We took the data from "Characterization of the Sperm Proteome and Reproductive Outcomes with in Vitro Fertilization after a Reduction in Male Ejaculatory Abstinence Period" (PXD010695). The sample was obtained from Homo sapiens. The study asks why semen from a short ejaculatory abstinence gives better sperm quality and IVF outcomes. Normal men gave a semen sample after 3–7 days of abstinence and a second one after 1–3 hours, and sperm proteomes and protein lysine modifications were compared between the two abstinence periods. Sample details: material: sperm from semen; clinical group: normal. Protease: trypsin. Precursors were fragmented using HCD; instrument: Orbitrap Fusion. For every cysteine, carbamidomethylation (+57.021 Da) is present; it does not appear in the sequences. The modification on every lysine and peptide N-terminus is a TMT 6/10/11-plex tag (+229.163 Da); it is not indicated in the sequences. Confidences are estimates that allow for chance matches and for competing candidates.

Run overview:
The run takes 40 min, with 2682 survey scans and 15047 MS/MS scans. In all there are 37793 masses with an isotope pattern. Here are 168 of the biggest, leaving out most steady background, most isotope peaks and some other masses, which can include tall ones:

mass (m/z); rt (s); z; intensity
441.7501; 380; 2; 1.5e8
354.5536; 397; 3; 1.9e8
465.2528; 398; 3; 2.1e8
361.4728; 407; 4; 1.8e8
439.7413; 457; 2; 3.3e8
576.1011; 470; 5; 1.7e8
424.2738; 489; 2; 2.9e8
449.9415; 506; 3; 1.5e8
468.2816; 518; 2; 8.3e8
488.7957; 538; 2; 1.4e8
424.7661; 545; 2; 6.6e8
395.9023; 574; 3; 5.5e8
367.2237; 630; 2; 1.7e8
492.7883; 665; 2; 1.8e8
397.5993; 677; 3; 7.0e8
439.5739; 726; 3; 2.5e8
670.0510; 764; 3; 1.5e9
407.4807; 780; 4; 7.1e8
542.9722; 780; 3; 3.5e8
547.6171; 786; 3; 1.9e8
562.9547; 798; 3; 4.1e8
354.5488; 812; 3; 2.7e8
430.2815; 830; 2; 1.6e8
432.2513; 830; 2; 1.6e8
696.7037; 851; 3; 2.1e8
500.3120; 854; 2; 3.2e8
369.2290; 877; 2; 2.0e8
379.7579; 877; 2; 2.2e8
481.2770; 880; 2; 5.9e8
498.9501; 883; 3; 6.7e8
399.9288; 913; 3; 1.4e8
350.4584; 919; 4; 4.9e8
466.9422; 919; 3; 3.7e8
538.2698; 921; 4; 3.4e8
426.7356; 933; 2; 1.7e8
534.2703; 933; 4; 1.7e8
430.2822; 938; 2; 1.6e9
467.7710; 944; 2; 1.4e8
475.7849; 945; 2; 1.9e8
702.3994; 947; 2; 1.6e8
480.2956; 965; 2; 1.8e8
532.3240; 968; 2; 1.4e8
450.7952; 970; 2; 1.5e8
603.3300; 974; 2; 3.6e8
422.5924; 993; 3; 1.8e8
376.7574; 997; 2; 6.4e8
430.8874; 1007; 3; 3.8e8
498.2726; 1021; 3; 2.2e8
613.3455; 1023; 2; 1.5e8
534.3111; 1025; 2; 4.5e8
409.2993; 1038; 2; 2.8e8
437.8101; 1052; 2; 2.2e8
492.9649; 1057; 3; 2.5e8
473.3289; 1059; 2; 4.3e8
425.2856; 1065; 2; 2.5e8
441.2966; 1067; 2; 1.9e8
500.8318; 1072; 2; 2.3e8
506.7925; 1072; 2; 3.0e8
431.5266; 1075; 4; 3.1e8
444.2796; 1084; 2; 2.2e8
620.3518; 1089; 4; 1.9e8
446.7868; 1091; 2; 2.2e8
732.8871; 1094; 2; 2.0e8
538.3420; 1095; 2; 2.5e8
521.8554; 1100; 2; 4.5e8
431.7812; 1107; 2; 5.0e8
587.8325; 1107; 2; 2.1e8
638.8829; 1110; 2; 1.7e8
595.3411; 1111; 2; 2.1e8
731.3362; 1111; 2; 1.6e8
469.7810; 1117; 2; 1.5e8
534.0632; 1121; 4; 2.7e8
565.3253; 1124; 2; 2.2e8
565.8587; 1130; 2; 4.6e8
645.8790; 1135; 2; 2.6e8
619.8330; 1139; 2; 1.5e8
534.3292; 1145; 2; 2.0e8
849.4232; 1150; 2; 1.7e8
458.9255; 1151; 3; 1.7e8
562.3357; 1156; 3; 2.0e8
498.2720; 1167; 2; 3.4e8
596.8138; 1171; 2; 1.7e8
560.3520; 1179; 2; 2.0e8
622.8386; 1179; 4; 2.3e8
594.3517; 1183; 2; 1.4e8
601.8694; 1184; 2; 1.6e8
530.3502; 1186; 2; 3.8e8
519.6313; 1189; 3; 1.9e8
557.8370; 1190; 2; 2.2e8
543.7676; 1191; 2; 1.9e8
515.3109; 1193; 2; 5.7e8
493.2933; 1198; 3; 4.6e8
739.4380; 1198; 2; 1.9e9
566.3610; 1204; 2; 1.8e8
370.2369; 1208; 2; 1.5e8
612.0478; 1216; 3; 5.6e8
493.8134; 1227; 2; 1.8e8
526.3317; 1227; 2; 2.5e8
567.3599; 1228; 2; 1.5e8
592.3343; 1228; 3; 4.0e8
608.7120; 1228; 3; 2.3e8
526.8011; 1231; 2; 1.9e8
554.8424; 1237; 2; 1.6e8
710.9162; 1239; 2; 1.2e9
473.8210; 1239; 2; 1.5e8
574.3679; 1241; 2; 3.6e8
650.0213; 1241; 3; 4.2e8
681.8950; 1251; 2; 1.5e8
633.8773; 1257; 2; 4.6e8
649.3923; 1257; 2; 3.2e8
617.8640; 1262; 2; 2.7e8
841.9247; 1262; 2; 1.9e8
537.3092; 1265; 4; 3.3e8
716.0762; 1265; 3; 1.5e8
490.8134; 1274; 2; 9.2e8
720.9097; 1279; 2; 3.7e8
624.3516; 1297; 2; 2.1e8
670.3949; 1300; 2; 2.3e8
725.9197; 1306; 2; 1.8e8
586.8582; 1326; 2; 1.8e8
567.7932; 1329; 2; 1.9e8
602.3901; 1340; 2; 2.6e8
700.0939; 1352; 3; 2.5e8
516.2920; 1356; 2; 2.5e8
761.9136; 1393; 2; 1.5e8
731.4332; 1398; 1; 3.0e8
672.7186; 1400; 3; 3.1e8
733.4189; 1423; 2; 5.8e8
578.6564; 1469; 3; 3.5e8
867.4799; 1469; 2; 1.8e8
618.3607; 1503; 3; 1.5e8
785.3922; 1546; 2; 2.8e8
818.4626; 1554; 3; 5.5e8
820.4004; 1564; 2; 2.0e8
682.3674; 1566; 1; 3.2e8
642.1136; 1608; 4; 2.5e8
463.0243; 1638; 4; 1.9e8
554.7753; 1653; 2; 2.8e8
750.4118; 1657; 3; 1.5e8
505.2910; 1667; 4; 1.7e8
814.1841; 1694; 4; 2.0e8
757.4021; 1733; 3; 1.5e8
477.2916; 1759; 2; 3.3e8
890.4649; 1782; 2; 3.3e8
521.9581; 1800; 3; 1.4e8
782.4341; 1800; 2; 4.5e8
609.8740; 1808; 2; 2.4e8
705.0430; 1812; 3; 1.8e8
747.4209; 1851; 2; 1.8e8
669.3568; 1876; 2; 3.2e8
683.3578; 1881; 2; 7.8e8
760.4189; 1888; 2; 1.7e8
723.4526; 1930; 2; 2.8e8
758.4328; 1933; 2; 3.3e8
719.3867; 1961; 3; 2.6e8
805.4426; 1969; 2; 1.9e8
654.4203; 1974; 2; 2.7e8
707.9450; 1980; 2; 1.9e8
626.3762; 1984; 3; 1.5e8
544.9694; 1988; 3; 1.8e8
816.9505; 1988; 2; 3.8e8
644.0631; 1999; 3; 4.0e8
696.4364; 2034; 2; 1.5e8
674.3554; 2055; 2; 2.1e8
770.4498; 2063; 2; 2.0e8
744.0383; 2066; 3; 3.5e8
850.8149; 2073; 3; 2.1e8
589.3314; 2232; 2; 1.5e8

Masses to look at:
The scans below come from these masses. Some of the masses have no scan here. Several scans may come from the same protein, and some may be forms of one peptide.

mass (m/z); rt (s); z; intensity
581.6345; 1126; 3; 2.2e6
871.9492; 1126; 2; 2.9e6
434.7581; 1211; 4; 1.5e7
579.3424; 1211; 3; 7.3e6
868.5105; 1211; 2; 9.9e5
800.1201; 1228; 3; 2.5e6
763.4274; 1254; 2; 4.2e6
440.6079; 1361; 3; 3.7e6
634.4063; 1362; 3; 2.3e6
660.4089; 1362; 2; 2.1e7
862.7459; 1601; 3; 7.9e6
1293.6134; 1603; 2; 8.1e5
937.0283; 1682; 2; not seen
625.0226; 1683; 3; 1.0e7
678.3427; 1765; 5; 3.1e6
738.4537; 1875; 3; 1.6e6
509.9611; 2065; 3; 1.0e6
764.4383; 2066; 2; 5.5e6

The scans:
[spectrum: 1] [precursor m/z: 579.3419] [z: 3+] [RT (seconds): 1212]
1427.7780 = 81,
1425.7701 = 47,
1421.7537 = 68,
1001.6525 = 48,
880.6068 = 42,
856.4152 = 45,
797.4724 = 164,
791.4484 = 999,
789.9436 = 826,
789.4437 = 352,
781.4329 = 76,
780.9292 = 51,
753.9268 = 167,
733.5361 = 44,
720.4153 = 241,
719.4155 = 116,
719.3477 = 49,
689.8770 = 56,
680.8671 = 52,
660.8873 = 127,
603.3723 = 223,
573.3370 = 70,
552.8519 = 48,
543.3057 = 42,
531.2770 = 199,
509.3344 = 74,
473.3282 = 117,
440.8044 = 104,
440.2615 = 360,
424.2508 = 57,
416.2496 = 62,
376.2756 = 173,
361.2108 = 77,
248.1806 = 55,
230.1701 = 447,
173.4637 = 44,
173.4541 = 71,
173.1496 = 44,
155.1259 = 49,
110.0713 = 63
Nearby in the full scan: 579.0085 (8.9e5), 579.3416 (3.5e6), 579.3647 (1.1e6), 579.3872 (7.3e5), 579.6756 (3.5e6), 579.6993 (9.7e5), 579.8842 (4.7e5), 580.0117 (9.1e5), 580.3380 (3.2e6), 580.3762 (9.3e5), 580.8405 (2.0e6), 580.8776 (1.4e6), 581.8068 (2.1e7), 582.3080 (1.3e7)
Potential peptides:
1) WDTSHFKK (very strong)
Source protein: Isoform 3 of Sperm microtubule inner protein 6 (SPMIP6, Q8NCR6-3) (or a close relative)
Fragment annotation: [(110.0713, "imm H"), (230.1701, "cleaved tag"), (376.2756, "y1"), (416.2496, "b1"), (440.8044, "y3++"), (509.3344, "y4++"), (531.2770, "b2"), (552.8519, "y5++"), (573.3370, "p-H2O+++"), (603.3723, "y6++"), (660.8873, "y7++"), (733.5361, "y2"), (856.4152, "b5"), (880.6068, "y3")]

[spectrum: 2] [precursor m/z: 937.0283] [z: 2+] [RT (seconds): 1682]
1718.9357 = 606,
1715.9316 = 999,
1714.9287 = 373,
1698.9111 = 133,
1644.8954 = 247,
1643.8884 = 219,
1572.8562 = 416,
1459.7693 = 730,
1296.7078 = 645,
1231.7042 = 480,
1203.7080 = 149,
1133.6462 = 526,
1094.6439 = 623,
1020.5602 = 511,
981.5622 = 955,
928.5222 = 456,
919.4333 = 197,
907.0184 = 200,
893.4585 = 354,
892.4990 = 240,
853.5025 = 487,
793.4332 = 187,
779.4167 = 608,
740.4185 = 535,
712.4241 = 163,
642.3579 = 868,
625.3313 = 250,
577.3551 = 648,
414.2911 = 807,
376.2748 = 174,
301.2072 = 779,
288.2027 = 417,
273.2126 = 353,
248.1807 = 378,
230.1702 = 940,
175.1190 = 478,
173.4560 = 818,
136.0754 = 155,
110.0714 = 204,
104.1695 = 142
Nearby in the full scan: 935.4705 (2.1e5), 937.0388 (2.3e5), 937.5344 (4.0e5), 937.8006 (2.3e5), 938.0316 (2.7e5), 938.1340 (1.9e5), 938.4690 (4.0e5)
Potential peptides:
1) ALYYLQIHPQELR (very strong)
Source protein: DNA damage-binding protein 1 (DDB1, Q16531)
Fragment annotation: [(110.0714, "imm H"), (136.0754, "imm Y"), (175.1190, "y1"), (230.1702, "cleaved tag"), (273.2126, "a1"), (288.2027, "y2"), (301.2072, "b1"), (414.2911, "b2"), (577.3551, "b3"), (625.3313, "y5-NH3"), (642.3579, "y5"), (712.4241, "a4"), (740.4185, "b4"), (779.4167, "y6"), (793.4332, "b11++"), (853.5025, "b5"), (892.4990, "y7"), (928.5222, "p-NH3++"), (981.5622, "b6"), (1020.5602, "y8"), (1094.6439, "b7"), (1133.6462, "y9"), (1203.7080, "a8"), (1231.7042, "b8"), (1296.7078, "y10"), (1459.7693, "y11"), (1572.8562, "y12")]

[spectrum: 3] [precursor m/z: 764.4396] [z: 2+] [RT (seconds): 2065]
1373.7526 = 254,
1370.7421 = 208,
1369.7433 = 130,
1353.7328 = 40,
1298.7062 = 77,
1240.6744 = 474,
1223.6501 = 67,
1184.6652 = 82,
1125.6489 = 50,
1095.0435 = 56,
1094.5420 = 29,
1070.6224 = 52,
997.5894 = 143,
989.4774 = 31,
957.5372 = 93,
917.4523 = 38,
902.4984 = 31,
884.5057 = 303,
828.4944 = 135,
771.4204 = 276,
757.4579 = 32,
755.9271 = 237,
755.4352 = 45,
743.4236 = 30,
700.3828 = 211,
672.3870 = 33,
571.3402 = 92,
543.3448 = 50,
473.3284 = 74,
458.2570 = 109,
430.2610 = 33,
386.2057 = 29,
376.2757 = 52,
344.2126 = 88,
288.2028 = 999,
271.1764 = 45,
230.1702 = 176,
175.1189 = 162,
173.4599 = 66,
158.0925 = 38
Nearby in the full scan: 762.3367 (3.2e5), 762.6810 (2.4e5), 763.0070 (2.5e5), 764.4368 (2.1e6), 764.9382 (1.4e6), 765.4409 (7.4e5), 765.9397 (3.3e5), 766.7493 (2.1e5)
Potential peptides:
1) NNLEALLQDLR (very strong)
Source protein: Serine/threonine-protein kinase VRK3 (VRK3, Q8IV63)
Fragment annotation: [(158.0925, "y1-NH3"), (175.1189, "y1"), (230.1702, "cleaved tag"), (271.1764, "y2-NH3"), (288.2028, "y2"), (344.2126, "b1"), (386.2057, "y3-NH3"), (430.2610, "a2"), (458.2570, "b2"), (543.3448, "a3"), (571.3402, "b3"), (672.3870, "a4"), (700.3828, "b4"), (743.4236, "a5"), (755.4352, "p-H2O++"), (755.9271, "p-NH3++"), (757.4579, "y6"), (771.4204, "b5"), (828.4944, "y7"), (884.5057, "b6"), (957.5372, "y8"), (997.5894, "b7"), (1070.6224, "y9"), (1125.6489, "b8"), (1184.6652, "y10"), (1223.6501, "b9-NH3"), (1240.6744, "b9")]

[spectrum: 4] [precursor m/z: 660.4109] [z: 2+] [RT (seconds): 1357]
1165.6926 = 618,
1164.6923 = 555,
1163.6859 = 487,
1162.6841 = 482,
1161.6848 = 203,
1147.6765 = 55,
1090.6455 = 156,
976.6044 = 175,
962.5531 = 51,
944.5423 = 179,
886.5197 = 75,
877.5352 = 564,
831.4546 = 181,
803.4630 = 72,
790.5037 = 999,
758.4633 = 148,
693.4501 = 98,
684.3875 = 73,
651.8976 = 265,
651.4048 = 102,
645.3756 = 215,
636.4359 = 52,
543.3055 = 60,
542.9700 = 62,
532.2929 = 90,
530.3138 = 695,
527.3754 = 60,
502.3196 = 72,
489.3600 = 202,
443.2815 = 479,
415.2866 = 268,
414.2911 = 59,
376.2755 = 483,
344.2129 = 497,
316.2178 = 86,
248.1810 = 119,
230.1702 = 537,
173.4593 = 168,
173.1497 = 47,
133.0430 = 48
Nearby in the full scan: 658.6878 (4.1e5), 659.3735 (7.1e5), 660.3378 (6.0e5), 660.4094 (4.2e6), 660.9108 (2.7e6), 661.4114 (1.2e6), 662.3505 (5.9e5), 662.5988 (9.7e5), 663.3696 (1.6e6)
Potential peptides:
1) NVSPGFIK (very strong)
Source protein: Testis anion transporter 1 (SLC26A8, Q96RN1)
Fragment annotation: [(230.1702, "cleaved tag"), (316.2178, "a1"), (344.2129, "b1"), (376.2755, "y1"), (415.2866, "a2"), (443.2815, "b2"), (489.3600, "y2"), (502.3196, "a3"), (530.3138, "b3"), (651.4048, "p-H2O++"), (651.8976, "p-NH3++"), (684.3875, "b5"), (693.4501, "y4"), (790.5037, "y5"), (803.4630, "a6"), (831.4546, "b6"), (877.5352, "y6"), (944.5423, "b7"), (976.6044, "y7")]

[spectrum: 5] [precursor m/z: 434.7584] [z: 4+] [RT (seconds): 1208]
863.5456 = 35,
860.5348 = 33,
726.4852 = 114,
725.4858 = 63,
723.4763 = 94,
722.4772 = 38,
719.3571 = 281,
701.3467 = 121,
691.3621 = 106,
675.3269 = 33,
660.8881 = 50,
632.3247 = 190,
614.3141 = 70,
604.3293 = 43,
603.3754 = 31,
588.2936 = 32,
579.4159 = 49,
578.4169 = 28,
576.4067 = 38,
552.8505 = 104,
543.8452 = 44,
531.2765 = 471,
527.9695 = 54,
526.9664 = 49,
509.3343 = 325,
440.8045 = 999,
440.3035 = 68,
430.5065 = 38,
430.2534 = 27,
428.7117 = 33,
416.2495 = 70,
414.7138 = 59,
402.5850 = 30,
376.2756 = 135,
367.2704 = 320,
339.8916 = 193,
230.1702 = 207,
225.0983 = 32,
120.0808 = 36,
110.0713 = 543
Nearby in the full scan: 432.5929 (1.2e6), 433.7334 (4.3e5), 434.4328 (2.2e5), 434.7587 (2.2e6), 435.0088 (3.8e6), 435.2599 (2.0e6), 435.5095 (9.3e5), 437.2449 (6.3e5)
Same neutral mass as scan 1, at another charge and at about the same time. Shared peaks include scan 1's b1, b2, y1, y3++, y4++, y5++, y6++ and y7++.
Potential peptides:
1) WDTSHFKK (very strong)
Source protein: Isoform 3 of Sperm microtubule inner protein 6 (SPMIP6, Q8NCR6-3) (or a close relative)
Fragment annotation: [(110.0713, "imm H"), (120.0808, "imm F"), (225.0983, "internal SH"), (230.1702, "cleaved tag"), (339.8916, "y4+++"), (367.2704, "y2++"), (376.2756, "y1"), (402.5850, "y6+++"), (416.2495, "b1"), (428.7117, "b5++"), (430.2534, "p-H2O++++"), (430.5065, "p-H2O++++ 13C"), (440.8045, "y3++"), (509.3343, "y4++"), (531.2765, "b2"), (543.8452, "y5-H2O++"), (552.8505, "y5++"), (603.3754, "y6++"), (604.3293, "a3"), (614.3141, "b3-H2O"), (632.3247, "b3"), (660.8881, "y7++"), (691.3621, "a4"), (701.3467, "b4-H2O"), (719.3571, "b4")]

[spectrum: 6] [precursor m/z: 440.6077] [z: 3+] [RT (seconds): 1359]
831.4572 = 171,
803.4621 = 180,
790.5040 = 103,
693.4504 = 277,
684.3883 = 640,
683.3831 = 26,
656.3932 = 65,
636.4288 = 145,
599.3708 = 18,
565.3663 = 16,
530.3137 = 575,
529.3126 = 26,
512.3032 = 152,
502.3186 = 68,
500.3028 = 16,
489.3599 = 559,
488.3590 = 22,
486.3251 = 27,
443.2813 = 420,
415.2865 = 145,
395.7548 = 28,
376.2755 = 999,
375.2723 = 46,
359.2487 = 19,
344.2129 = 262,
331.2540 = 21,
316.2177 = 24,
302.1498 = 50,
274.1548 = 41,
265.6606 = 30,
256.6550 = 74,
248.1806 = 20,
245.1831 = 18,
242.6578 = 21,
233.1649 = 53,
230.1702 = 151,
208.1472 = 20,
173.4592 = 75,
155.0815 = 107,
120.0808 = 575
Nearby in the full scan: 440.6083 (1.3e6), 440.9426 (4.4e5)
Same neutral mass as scan 4, in a different charge state and at about the same time. Shared peaks include scan 4's b2, b3, b5, b6, y1, y2, y4 and y5.
Potential peptides:
1) NVSPGFIK (very strong)
Source protein: Testis anion transporter 1 (SLC26A8, Q96RN1)
Fragment annotation: [(120.0808, "imm F"), (155.0815, "internal PG"), (230.1702, "cleaved tag"), (245.1831, "y2++"), (302.1498, "internal PGF"), (316.2177, "a1"), (344.2129, "b1"), (359.2487, "y1-NH3"), (376.2755, "y1"), (395.7548, "y5++"), (415.2865, "a2"), (443.2813, "b2"), (489.3599, "y2"), (502.3186, "a3"), (512.3032, "b3-H2O"), (530.3137, "b3"), (636.4288, "y3"), (656.3932, "a5"), (684.3883, "b5"), (693.4504, "y4"), (790.5040, "y5"), (803.4621, "a6"), (831.4572, "b6")]

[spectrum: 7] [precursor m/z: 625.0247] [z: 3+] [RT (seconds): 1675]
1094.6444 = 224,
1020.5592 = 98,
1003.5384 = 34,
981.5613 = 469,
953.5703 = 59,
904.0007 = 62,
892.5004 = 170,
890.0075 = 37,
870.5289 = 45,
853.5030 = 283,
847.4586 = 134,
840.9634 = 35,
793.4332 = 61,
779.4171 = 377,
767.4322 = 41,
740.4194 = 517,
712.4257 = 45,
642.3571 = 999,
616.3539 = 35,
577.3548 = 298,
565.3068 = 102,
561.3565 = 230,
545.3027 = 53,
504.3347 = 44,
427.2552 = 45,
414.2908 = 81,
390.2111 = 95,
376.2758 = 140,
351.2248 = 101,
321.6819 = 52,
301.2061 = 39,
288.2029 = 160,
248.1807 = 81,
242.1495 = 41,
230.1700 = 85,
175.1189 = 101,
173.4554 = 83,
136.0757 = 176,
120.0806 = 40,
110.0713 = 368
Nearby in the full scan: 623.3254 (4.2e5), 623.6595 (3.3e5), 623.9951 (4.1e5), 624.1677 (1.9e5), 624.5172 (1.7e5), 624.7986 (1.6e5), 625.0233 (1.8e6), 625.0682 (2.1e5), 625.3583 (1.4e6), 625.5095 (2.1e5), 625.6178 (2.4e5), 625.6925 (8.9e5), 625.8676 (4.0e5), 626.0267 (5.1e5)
Same neutral mass as scan 2, in a different charge state and at about the same time. Recurring here: scan 2's b7, b11++, y1, y2, y5, y6, y7 and y8.
Potential peptides:
1) ALYYLQIHPQELR (very strong)
Source protein: DNA damage-binding protein 1 (DDB1, Q16531)
Fragment annotation: [(110.0713, "imm H"), (136.0757, "imm Y"), (175.1189, "y1"), (230.1700, "cleaved tag"), (242.1495, "internal LQ"), (288.2029, "y2"), (301.2061, "b1"), (321.6819, "y5++"), (390.2111, "y6++"), (414.2908, "b2"), (545.3027, "y4"), (577.3548, "b3"), (616.3539, "b8++"), (642.3571, "y5"), (712.4257, "a4"), (740.4194, "b4"), (779.4171, "y6"), (793.4332, "b11++"), (840.9634, "b12-H2O++"), (853.5030, "b5"), (892.5004, "y7"), (953.5703, "a6"), (981.5613, "b6"), (1003.5384, "y8-NH3"), (1020.5592, "y8"), (1094.6444, "b7")]

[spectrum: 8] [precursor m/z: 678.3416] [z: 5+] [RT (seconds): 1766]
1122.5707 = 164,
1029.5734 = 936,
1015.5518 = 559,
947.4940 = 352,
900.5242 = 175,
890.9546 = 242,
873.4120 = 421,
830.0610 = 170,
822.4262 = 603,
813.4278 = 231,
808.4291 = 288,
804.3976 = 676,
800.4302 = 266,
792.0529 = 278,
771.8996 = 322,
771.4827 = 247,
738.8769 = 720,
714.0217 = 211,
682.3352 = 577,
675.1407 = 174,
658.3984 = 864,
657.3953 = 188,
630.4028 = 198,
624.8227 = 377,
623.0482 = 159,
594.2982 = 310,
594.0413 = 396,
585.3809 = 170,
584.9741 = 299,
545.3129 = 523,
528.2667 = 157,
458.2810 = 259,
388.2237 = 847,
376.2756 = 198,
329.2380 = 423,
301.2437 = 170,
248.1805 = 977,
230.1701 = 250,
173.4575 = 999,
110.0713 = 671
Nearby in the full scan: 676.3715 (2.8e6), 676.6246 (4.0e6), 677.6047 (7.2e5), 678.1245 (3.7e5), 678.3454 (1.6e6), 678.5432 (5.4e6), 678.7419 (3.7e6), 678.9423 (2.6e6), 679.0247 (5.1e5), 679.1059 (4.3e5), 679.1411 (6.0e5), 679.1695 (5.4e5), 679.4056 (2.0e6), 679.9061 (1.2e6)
Potential peptides: unidentified

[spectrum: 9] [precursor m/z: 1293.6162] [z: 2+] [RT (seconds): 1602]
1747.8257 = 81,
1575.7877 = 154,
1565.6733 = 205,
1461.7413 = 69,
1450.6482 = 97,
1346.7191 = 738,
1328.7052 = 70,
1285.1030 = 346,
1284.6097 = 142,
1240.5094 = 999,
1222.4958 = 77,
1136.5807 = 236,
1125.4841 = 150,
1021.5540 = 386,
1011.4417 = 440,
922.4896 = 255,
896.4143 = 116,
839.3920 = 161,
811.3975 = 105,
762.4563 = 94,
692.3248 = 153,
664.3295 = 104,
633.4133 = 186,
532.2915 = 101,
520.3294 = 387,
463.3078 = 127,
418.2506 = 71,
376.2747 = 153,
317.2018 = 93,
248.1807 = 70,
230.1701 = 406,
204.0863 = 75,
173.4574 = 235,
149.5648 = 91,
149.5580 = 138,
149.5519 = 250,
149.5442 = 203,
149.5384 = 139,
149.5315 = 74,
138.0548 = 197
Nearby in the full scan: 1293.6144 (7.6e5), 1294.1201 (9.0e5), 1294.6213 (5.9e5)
Potential peptides:
1) STNCFGDNDPIDVCEIGSK (very strong)
Source protein: Inorganic pyrophosphatase 2, mitochondrial (PPA2, Q9H2U2)
Fragment annotation: [(230.1701, "cleaved tag"), (317.2018, "b1"), (376.2747, "y1"), (418.2506, "b2"), (463.3078, "y2"), (520.3294, "y3"), (532.2915, "b3"), (633.4133, "y4"), (664.3295, "a4"), (692.3248, "b4"), (762.4563, "y5"), (811.3975, "a5"), (839.3920, "b5"), (896.4143, "b6"), (922.4896, "y6"), (1011.4417, "b7"), (1021.5540, "y7"), (1125.4841, "b8"), (1136.5807, "y8"), (1222.4958, "b9-H2O"), (1240.5094, "b9"), (1284.6097, "p-H2O++"), (1285.1030, "p-NH3++"), (1328.7052, "y10-H2O"), (1346.7191, "y10"), (1450.6482, "b11"), (1461.7413, "y11"), (1565.6733, "b12"), (1575.7877, "y12"), (1747.8257, "y14")]

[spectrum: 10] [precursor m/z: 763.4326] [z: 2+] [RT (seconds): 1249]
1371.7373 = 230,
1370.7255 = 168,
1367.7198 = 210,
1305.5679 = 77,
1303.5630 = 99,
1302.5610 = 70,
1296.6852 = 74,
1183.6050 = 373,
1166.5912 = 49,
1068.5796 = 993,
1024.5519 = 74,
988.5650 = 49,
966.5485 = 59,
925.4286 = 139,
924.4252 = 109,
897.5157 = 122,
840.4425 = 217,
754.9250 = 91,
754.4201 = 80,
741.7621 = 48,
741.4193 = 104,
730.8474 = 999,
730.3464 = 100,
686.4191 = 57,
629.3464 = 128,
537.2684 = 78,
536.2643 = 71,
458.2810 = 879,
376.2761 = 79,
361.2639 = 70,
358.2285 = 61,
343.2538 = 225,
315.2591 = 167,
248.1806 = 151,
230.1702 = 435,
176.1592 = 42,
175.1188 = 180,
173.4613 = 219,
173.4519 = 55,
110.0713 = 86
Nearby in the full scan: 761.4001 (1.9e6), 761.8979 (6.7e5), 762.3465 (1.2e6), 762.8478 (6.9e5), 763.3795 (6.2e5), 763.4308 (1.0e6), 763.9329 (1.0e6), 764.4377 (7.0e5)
Potential peptides:
1) IN[+0.9840]GNPNPITTVR (moderate)
Source protein: Matrix-remodeling-associated protein 5 (MXRA5, Q9NR99), if the peptide is right
Fragment annotation: [(175.1188, "y1"), (230.1702, "cleaved tag"), (315.2591, "a1"), (343.2538, "b1"), (458.2810, "b2"), (629.3464, "b4"), (686.4191, "y6"), (754.4201, "p-H2O++"), (754.9250, "p-H2O++ 13C"), (840.4425, "b6"), (897.5157, "y8"), (1068.5796, "y10"), (1183.6050, "y11")]

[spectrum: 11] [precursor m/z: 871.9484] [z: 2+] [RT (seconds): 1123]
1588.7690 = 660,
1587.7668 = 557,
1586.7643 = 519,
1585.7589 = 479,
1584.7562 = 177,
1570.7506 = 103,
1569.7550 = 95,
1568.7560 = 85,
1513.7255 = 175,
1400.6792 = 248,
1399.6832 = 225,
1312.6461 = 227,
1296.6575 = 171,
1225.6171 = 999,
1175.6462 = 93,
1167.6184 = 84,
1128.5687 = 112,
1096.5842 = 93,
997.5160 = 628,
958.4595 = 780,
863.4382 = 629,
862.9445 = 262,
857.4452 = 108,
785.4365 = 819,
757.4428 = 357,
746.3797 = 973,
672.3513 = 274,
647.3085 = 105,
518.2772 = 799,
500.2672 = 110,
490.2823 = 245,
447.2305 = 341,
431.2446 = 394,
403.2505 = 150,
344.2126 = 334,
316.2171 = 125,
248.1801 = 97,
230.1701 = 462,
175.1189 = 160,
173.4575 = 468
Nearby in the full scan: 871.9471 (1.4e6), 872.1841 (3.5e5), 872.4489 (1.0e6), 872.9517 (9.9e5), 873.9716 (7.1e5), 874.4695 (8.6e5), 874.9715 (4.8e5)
Potential peptides:
1) NSSPGLPDVAESQGR (very strong)
Source protein: Testis anion transporter 1 (SLC26A8, Q96RN1)
Fragment annotation: [(175.1189, "y1"), (230.1701, "cleaved tag"), (316.2171, "a1"), (344.2126, "b1"), (403.2505, "a2"), (431.2446, "b2"), (447.2305, "y4"), (490.2823, "a3"), (500.2672, "b3-H2O"), (518.2772, "b3"), (647.3085, "y6"), (672.3513, "b5"), (746.3797, "y7"), (757.4428, "a6"), (785.4365, "b6"), (862.9445, "p-H2O++"), (863.4382, "p-NH3++"), (958.4595, "y9"), (997.5160, "b8"), (1096.5842, "b9"), (1128.5687, "y11"), (1167.6184, "b10"), (1225.6171, "y12"), (1296.6575, "b11"), (1312.6461, "y13"), (1399.6832, "y14"), (1400.6792, "y14 13C")]

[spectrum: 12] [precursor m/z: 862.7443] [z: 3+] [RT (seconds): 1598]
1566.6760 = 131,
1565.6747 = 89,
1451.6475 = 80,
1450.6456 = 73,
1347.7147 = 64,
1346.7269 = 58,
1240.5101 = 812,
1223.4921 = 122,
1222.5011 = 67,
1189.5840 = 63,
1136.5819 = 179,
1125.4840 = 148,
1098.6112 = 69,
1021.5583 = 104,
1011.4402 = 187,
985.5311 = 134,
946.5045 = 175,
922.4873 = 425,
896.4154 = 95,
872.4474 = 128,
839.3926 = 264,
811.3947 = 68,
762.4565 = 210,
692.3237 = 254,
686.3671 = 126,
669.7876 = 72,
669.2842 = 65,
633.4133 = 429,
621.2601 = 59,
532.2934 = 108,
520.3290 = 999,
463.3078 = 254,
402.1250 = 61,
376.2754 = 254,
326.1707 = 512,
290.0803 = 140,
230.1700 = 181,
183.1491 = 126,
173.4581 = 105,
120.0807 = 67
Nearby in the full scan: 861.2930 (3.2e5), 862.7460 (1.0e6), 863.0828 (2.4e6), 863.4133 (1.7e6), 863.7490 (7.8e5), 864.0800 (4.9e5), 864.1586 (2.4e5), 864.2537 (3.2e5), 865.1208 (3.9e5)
The same neutral mass as scan 9, at another charge and at about the same time. Shared peaks include that scan's y2, y3, y4, y5, y6, y7, y8 and y10.
Potential peptides:
1) STNCFGDNDPIDVCEIGSK (very strong)
Source protein: Inorganic pyrophosphatase 2, mitochondrial (PPA2, Q9H2U2)
Fragment annotation: [(120.0807, "imm F"), (230.1700, "cleaved tag"), (290.0803, "internal CE"), (326.1707, "internal DPI"), (376.2754, "y1"), (402.1250, "internal GDND"), (463.3078, "y2"), (520.3290, "y3"), (532.2934, "b3"), (633.4133, "y4"), (692.3237, "b4"), (762.4565, "y5"), (811.3947, "a5"), (839.3926, "b5"), (896.4154, "b6"), (922.4873, "y6"), (1011.4402, "b7"), (1021.5583, "y7"), (1125.4840, "b8"), (1136.5819, "y8"), (1222.5011, "b9-H2O"), (1223.4921, "b9-NH3"), (1240.5101, "b9"), (1346.7269, "y10"), (1450.6456, "b11"), (1451.6475, "b11 13C"), (1565.6747, "b12"), (1566.6760, "b12 13C")]

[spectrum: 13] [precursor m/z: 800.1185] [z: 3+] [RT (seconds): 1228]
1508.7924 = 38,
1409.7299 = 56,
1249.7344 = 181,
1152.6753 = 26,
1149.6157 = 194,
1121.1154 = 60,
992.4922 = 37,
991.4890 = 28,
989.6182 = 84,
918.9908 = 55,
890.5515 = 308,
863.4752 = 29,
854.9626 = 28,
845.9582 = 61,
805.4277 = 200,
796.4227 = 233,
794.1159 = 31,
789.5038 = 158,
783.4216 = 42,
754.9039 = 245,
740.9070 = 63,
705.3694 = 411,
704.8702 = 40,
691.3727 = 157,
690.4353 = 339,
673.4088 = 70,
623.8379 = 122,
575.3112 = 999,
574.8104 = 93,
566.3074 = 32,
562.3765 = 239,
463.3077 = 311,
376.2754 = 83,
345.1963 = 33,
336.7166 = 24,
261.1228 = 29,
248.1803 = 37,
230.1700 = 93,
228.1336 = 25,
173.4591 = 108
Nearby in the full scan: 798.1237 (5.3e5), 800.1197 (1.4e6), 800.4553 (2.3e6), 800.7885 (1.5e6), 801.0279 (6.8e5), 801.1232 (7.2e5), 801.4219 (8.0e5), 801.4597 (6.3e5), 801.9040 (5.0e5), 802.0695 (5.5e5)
Potential peptides:
1) DKTGSSDPYVTVQVSK (very strong)
Source protein: Protein unc-13 homolog B (UNC13B, O14795)
Fragment annotation: [(228.1336, "internal VQ"), (230.1700, "cleaved tag"), (261.1228, "internal PY"), (336.7166, "y4-H2O++"), (345.1963, "b1"), (376.2754, "y1"), (463.3077, "y2"), (562.3765, "y3"), (566.3074, "b7-H2O++"), (575.3112, "b7++"), (623.8379, "b8++"), (673.4088, "y4-NH3"), (690.4353, "y4"), (705.3694, "b9++"), (754.9039, "b10++"), (789.5038, "y5"), (794.1159, "p-H2O+++"), (796.4227, "b11-H2O++"), (805.4277, "b11++"), (845.9582, "b12-H2O++"), (854.9626, "b12++"), (890.5515, "y6"), (918.9908, "b13++"), (989.6182, "y7"), (1149.6157, "b7"), (1152.6753, "y8"), (1249.7344, "y9"), (1409.7299, "b9"), (1508.7924, "b10")]

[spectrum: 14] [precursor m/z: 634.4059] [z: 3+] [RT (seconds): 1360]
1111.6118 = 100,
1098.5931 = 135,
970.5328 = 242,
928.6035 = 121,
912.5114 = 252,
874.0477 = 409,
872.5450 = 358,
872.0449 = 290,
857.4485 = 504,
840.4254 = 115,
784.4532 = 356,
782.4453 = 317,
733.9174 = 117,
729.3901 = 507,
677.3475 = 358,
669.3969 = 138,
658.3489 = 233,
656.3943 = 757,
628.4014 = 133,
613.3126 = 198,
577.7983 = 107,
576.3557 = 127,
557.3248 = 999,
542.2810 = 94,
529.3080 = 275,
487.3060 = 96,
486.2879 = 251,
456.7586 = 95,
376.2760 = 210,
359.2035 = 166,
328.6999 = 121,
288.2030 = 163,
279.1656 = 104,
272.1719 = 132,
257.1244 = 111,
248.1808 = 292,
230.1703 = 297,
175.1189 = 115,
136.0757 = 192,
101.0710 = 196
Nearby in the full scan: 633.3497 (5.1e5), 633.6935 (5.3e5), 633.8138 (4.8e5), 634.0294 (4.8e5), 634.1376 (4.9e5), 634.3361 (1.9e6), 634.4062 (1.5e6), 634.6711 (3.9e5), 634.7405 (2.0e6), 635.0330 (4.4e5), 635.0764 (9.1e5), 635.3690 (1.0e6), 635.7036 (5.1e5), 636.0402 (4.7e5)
Potential peptides:
1) SLGEKPQILTK (weak)
Source protein: Matrix-remodeling-associated protein 5 (MXRA5, Q9NR99), if the peptide is right
Fragment annotation: [(101.0710, "imm Q"), (230.1703, "cleaved tag"), (376.2760, "y1"), (487.3060, "b3"), (628.4014, "p-H2O+++"), (656.3943, "b8++"), (928.6035, "y6")]

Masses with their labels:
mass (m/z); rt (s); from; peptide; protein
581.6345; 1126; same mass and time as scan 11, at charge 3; NSSPGLPDVAESQGR; SLC26A8
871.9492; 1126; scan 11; NSSPGLPDVAESQGR; SLC26A8
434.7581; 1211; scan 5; WDTSHFKK; SPMIP6 (or a close relative)
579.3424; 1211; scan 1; WDTSHFKK; SPMIP6 (or a close relative)
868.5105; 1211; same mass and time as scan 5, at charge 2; WDTSHFKK; SPMIP6 (or a close relative)
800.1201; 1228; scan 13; DKTGSSDPYVTVQVSK; UNC13B
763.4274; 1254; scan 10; IN[+0.9840]GNPNPITTVR (uncertain); MXRA5, if the peptide is right
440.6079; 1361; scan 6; NVSPGFIK; SLC26A8
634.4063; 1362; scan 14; SLGEKPQILTK (only a guess); MXRA5, if the peptide is right
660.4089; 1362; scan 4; NVSPGFIK; SLC26A8
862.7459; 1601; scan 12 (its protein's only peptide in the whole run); STNCFGDNDPIDVCEIGSK; PPA2 (rests on one peptide)
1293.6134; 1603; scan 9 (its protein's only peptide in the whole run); STNCFGDNDPIDVCEIGSK; PPA2 (rests on one peptide)
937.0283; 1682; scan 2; ALYYLQIHPQELR; DDB1
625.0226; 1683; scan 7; ALYYLQIHPQELR; DDB1
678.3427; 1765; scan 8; unknown; -
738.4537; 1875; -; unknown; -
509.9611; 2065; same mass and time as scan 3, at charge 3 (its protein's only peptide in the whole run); NNLEALLQDLR; VRK3 (rests on one peptide)
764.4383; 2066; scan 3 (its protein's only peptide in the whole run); NNLEALLQDLR; VRK3 (rests on one peptide)

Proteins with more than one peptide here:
- Scans 4, 6 and 11: 2 peptides of Testis anion transporter 1 (SLC26A8, Q96RN1). These scans cover residues 692-706 and 842-849 of its 970 residues.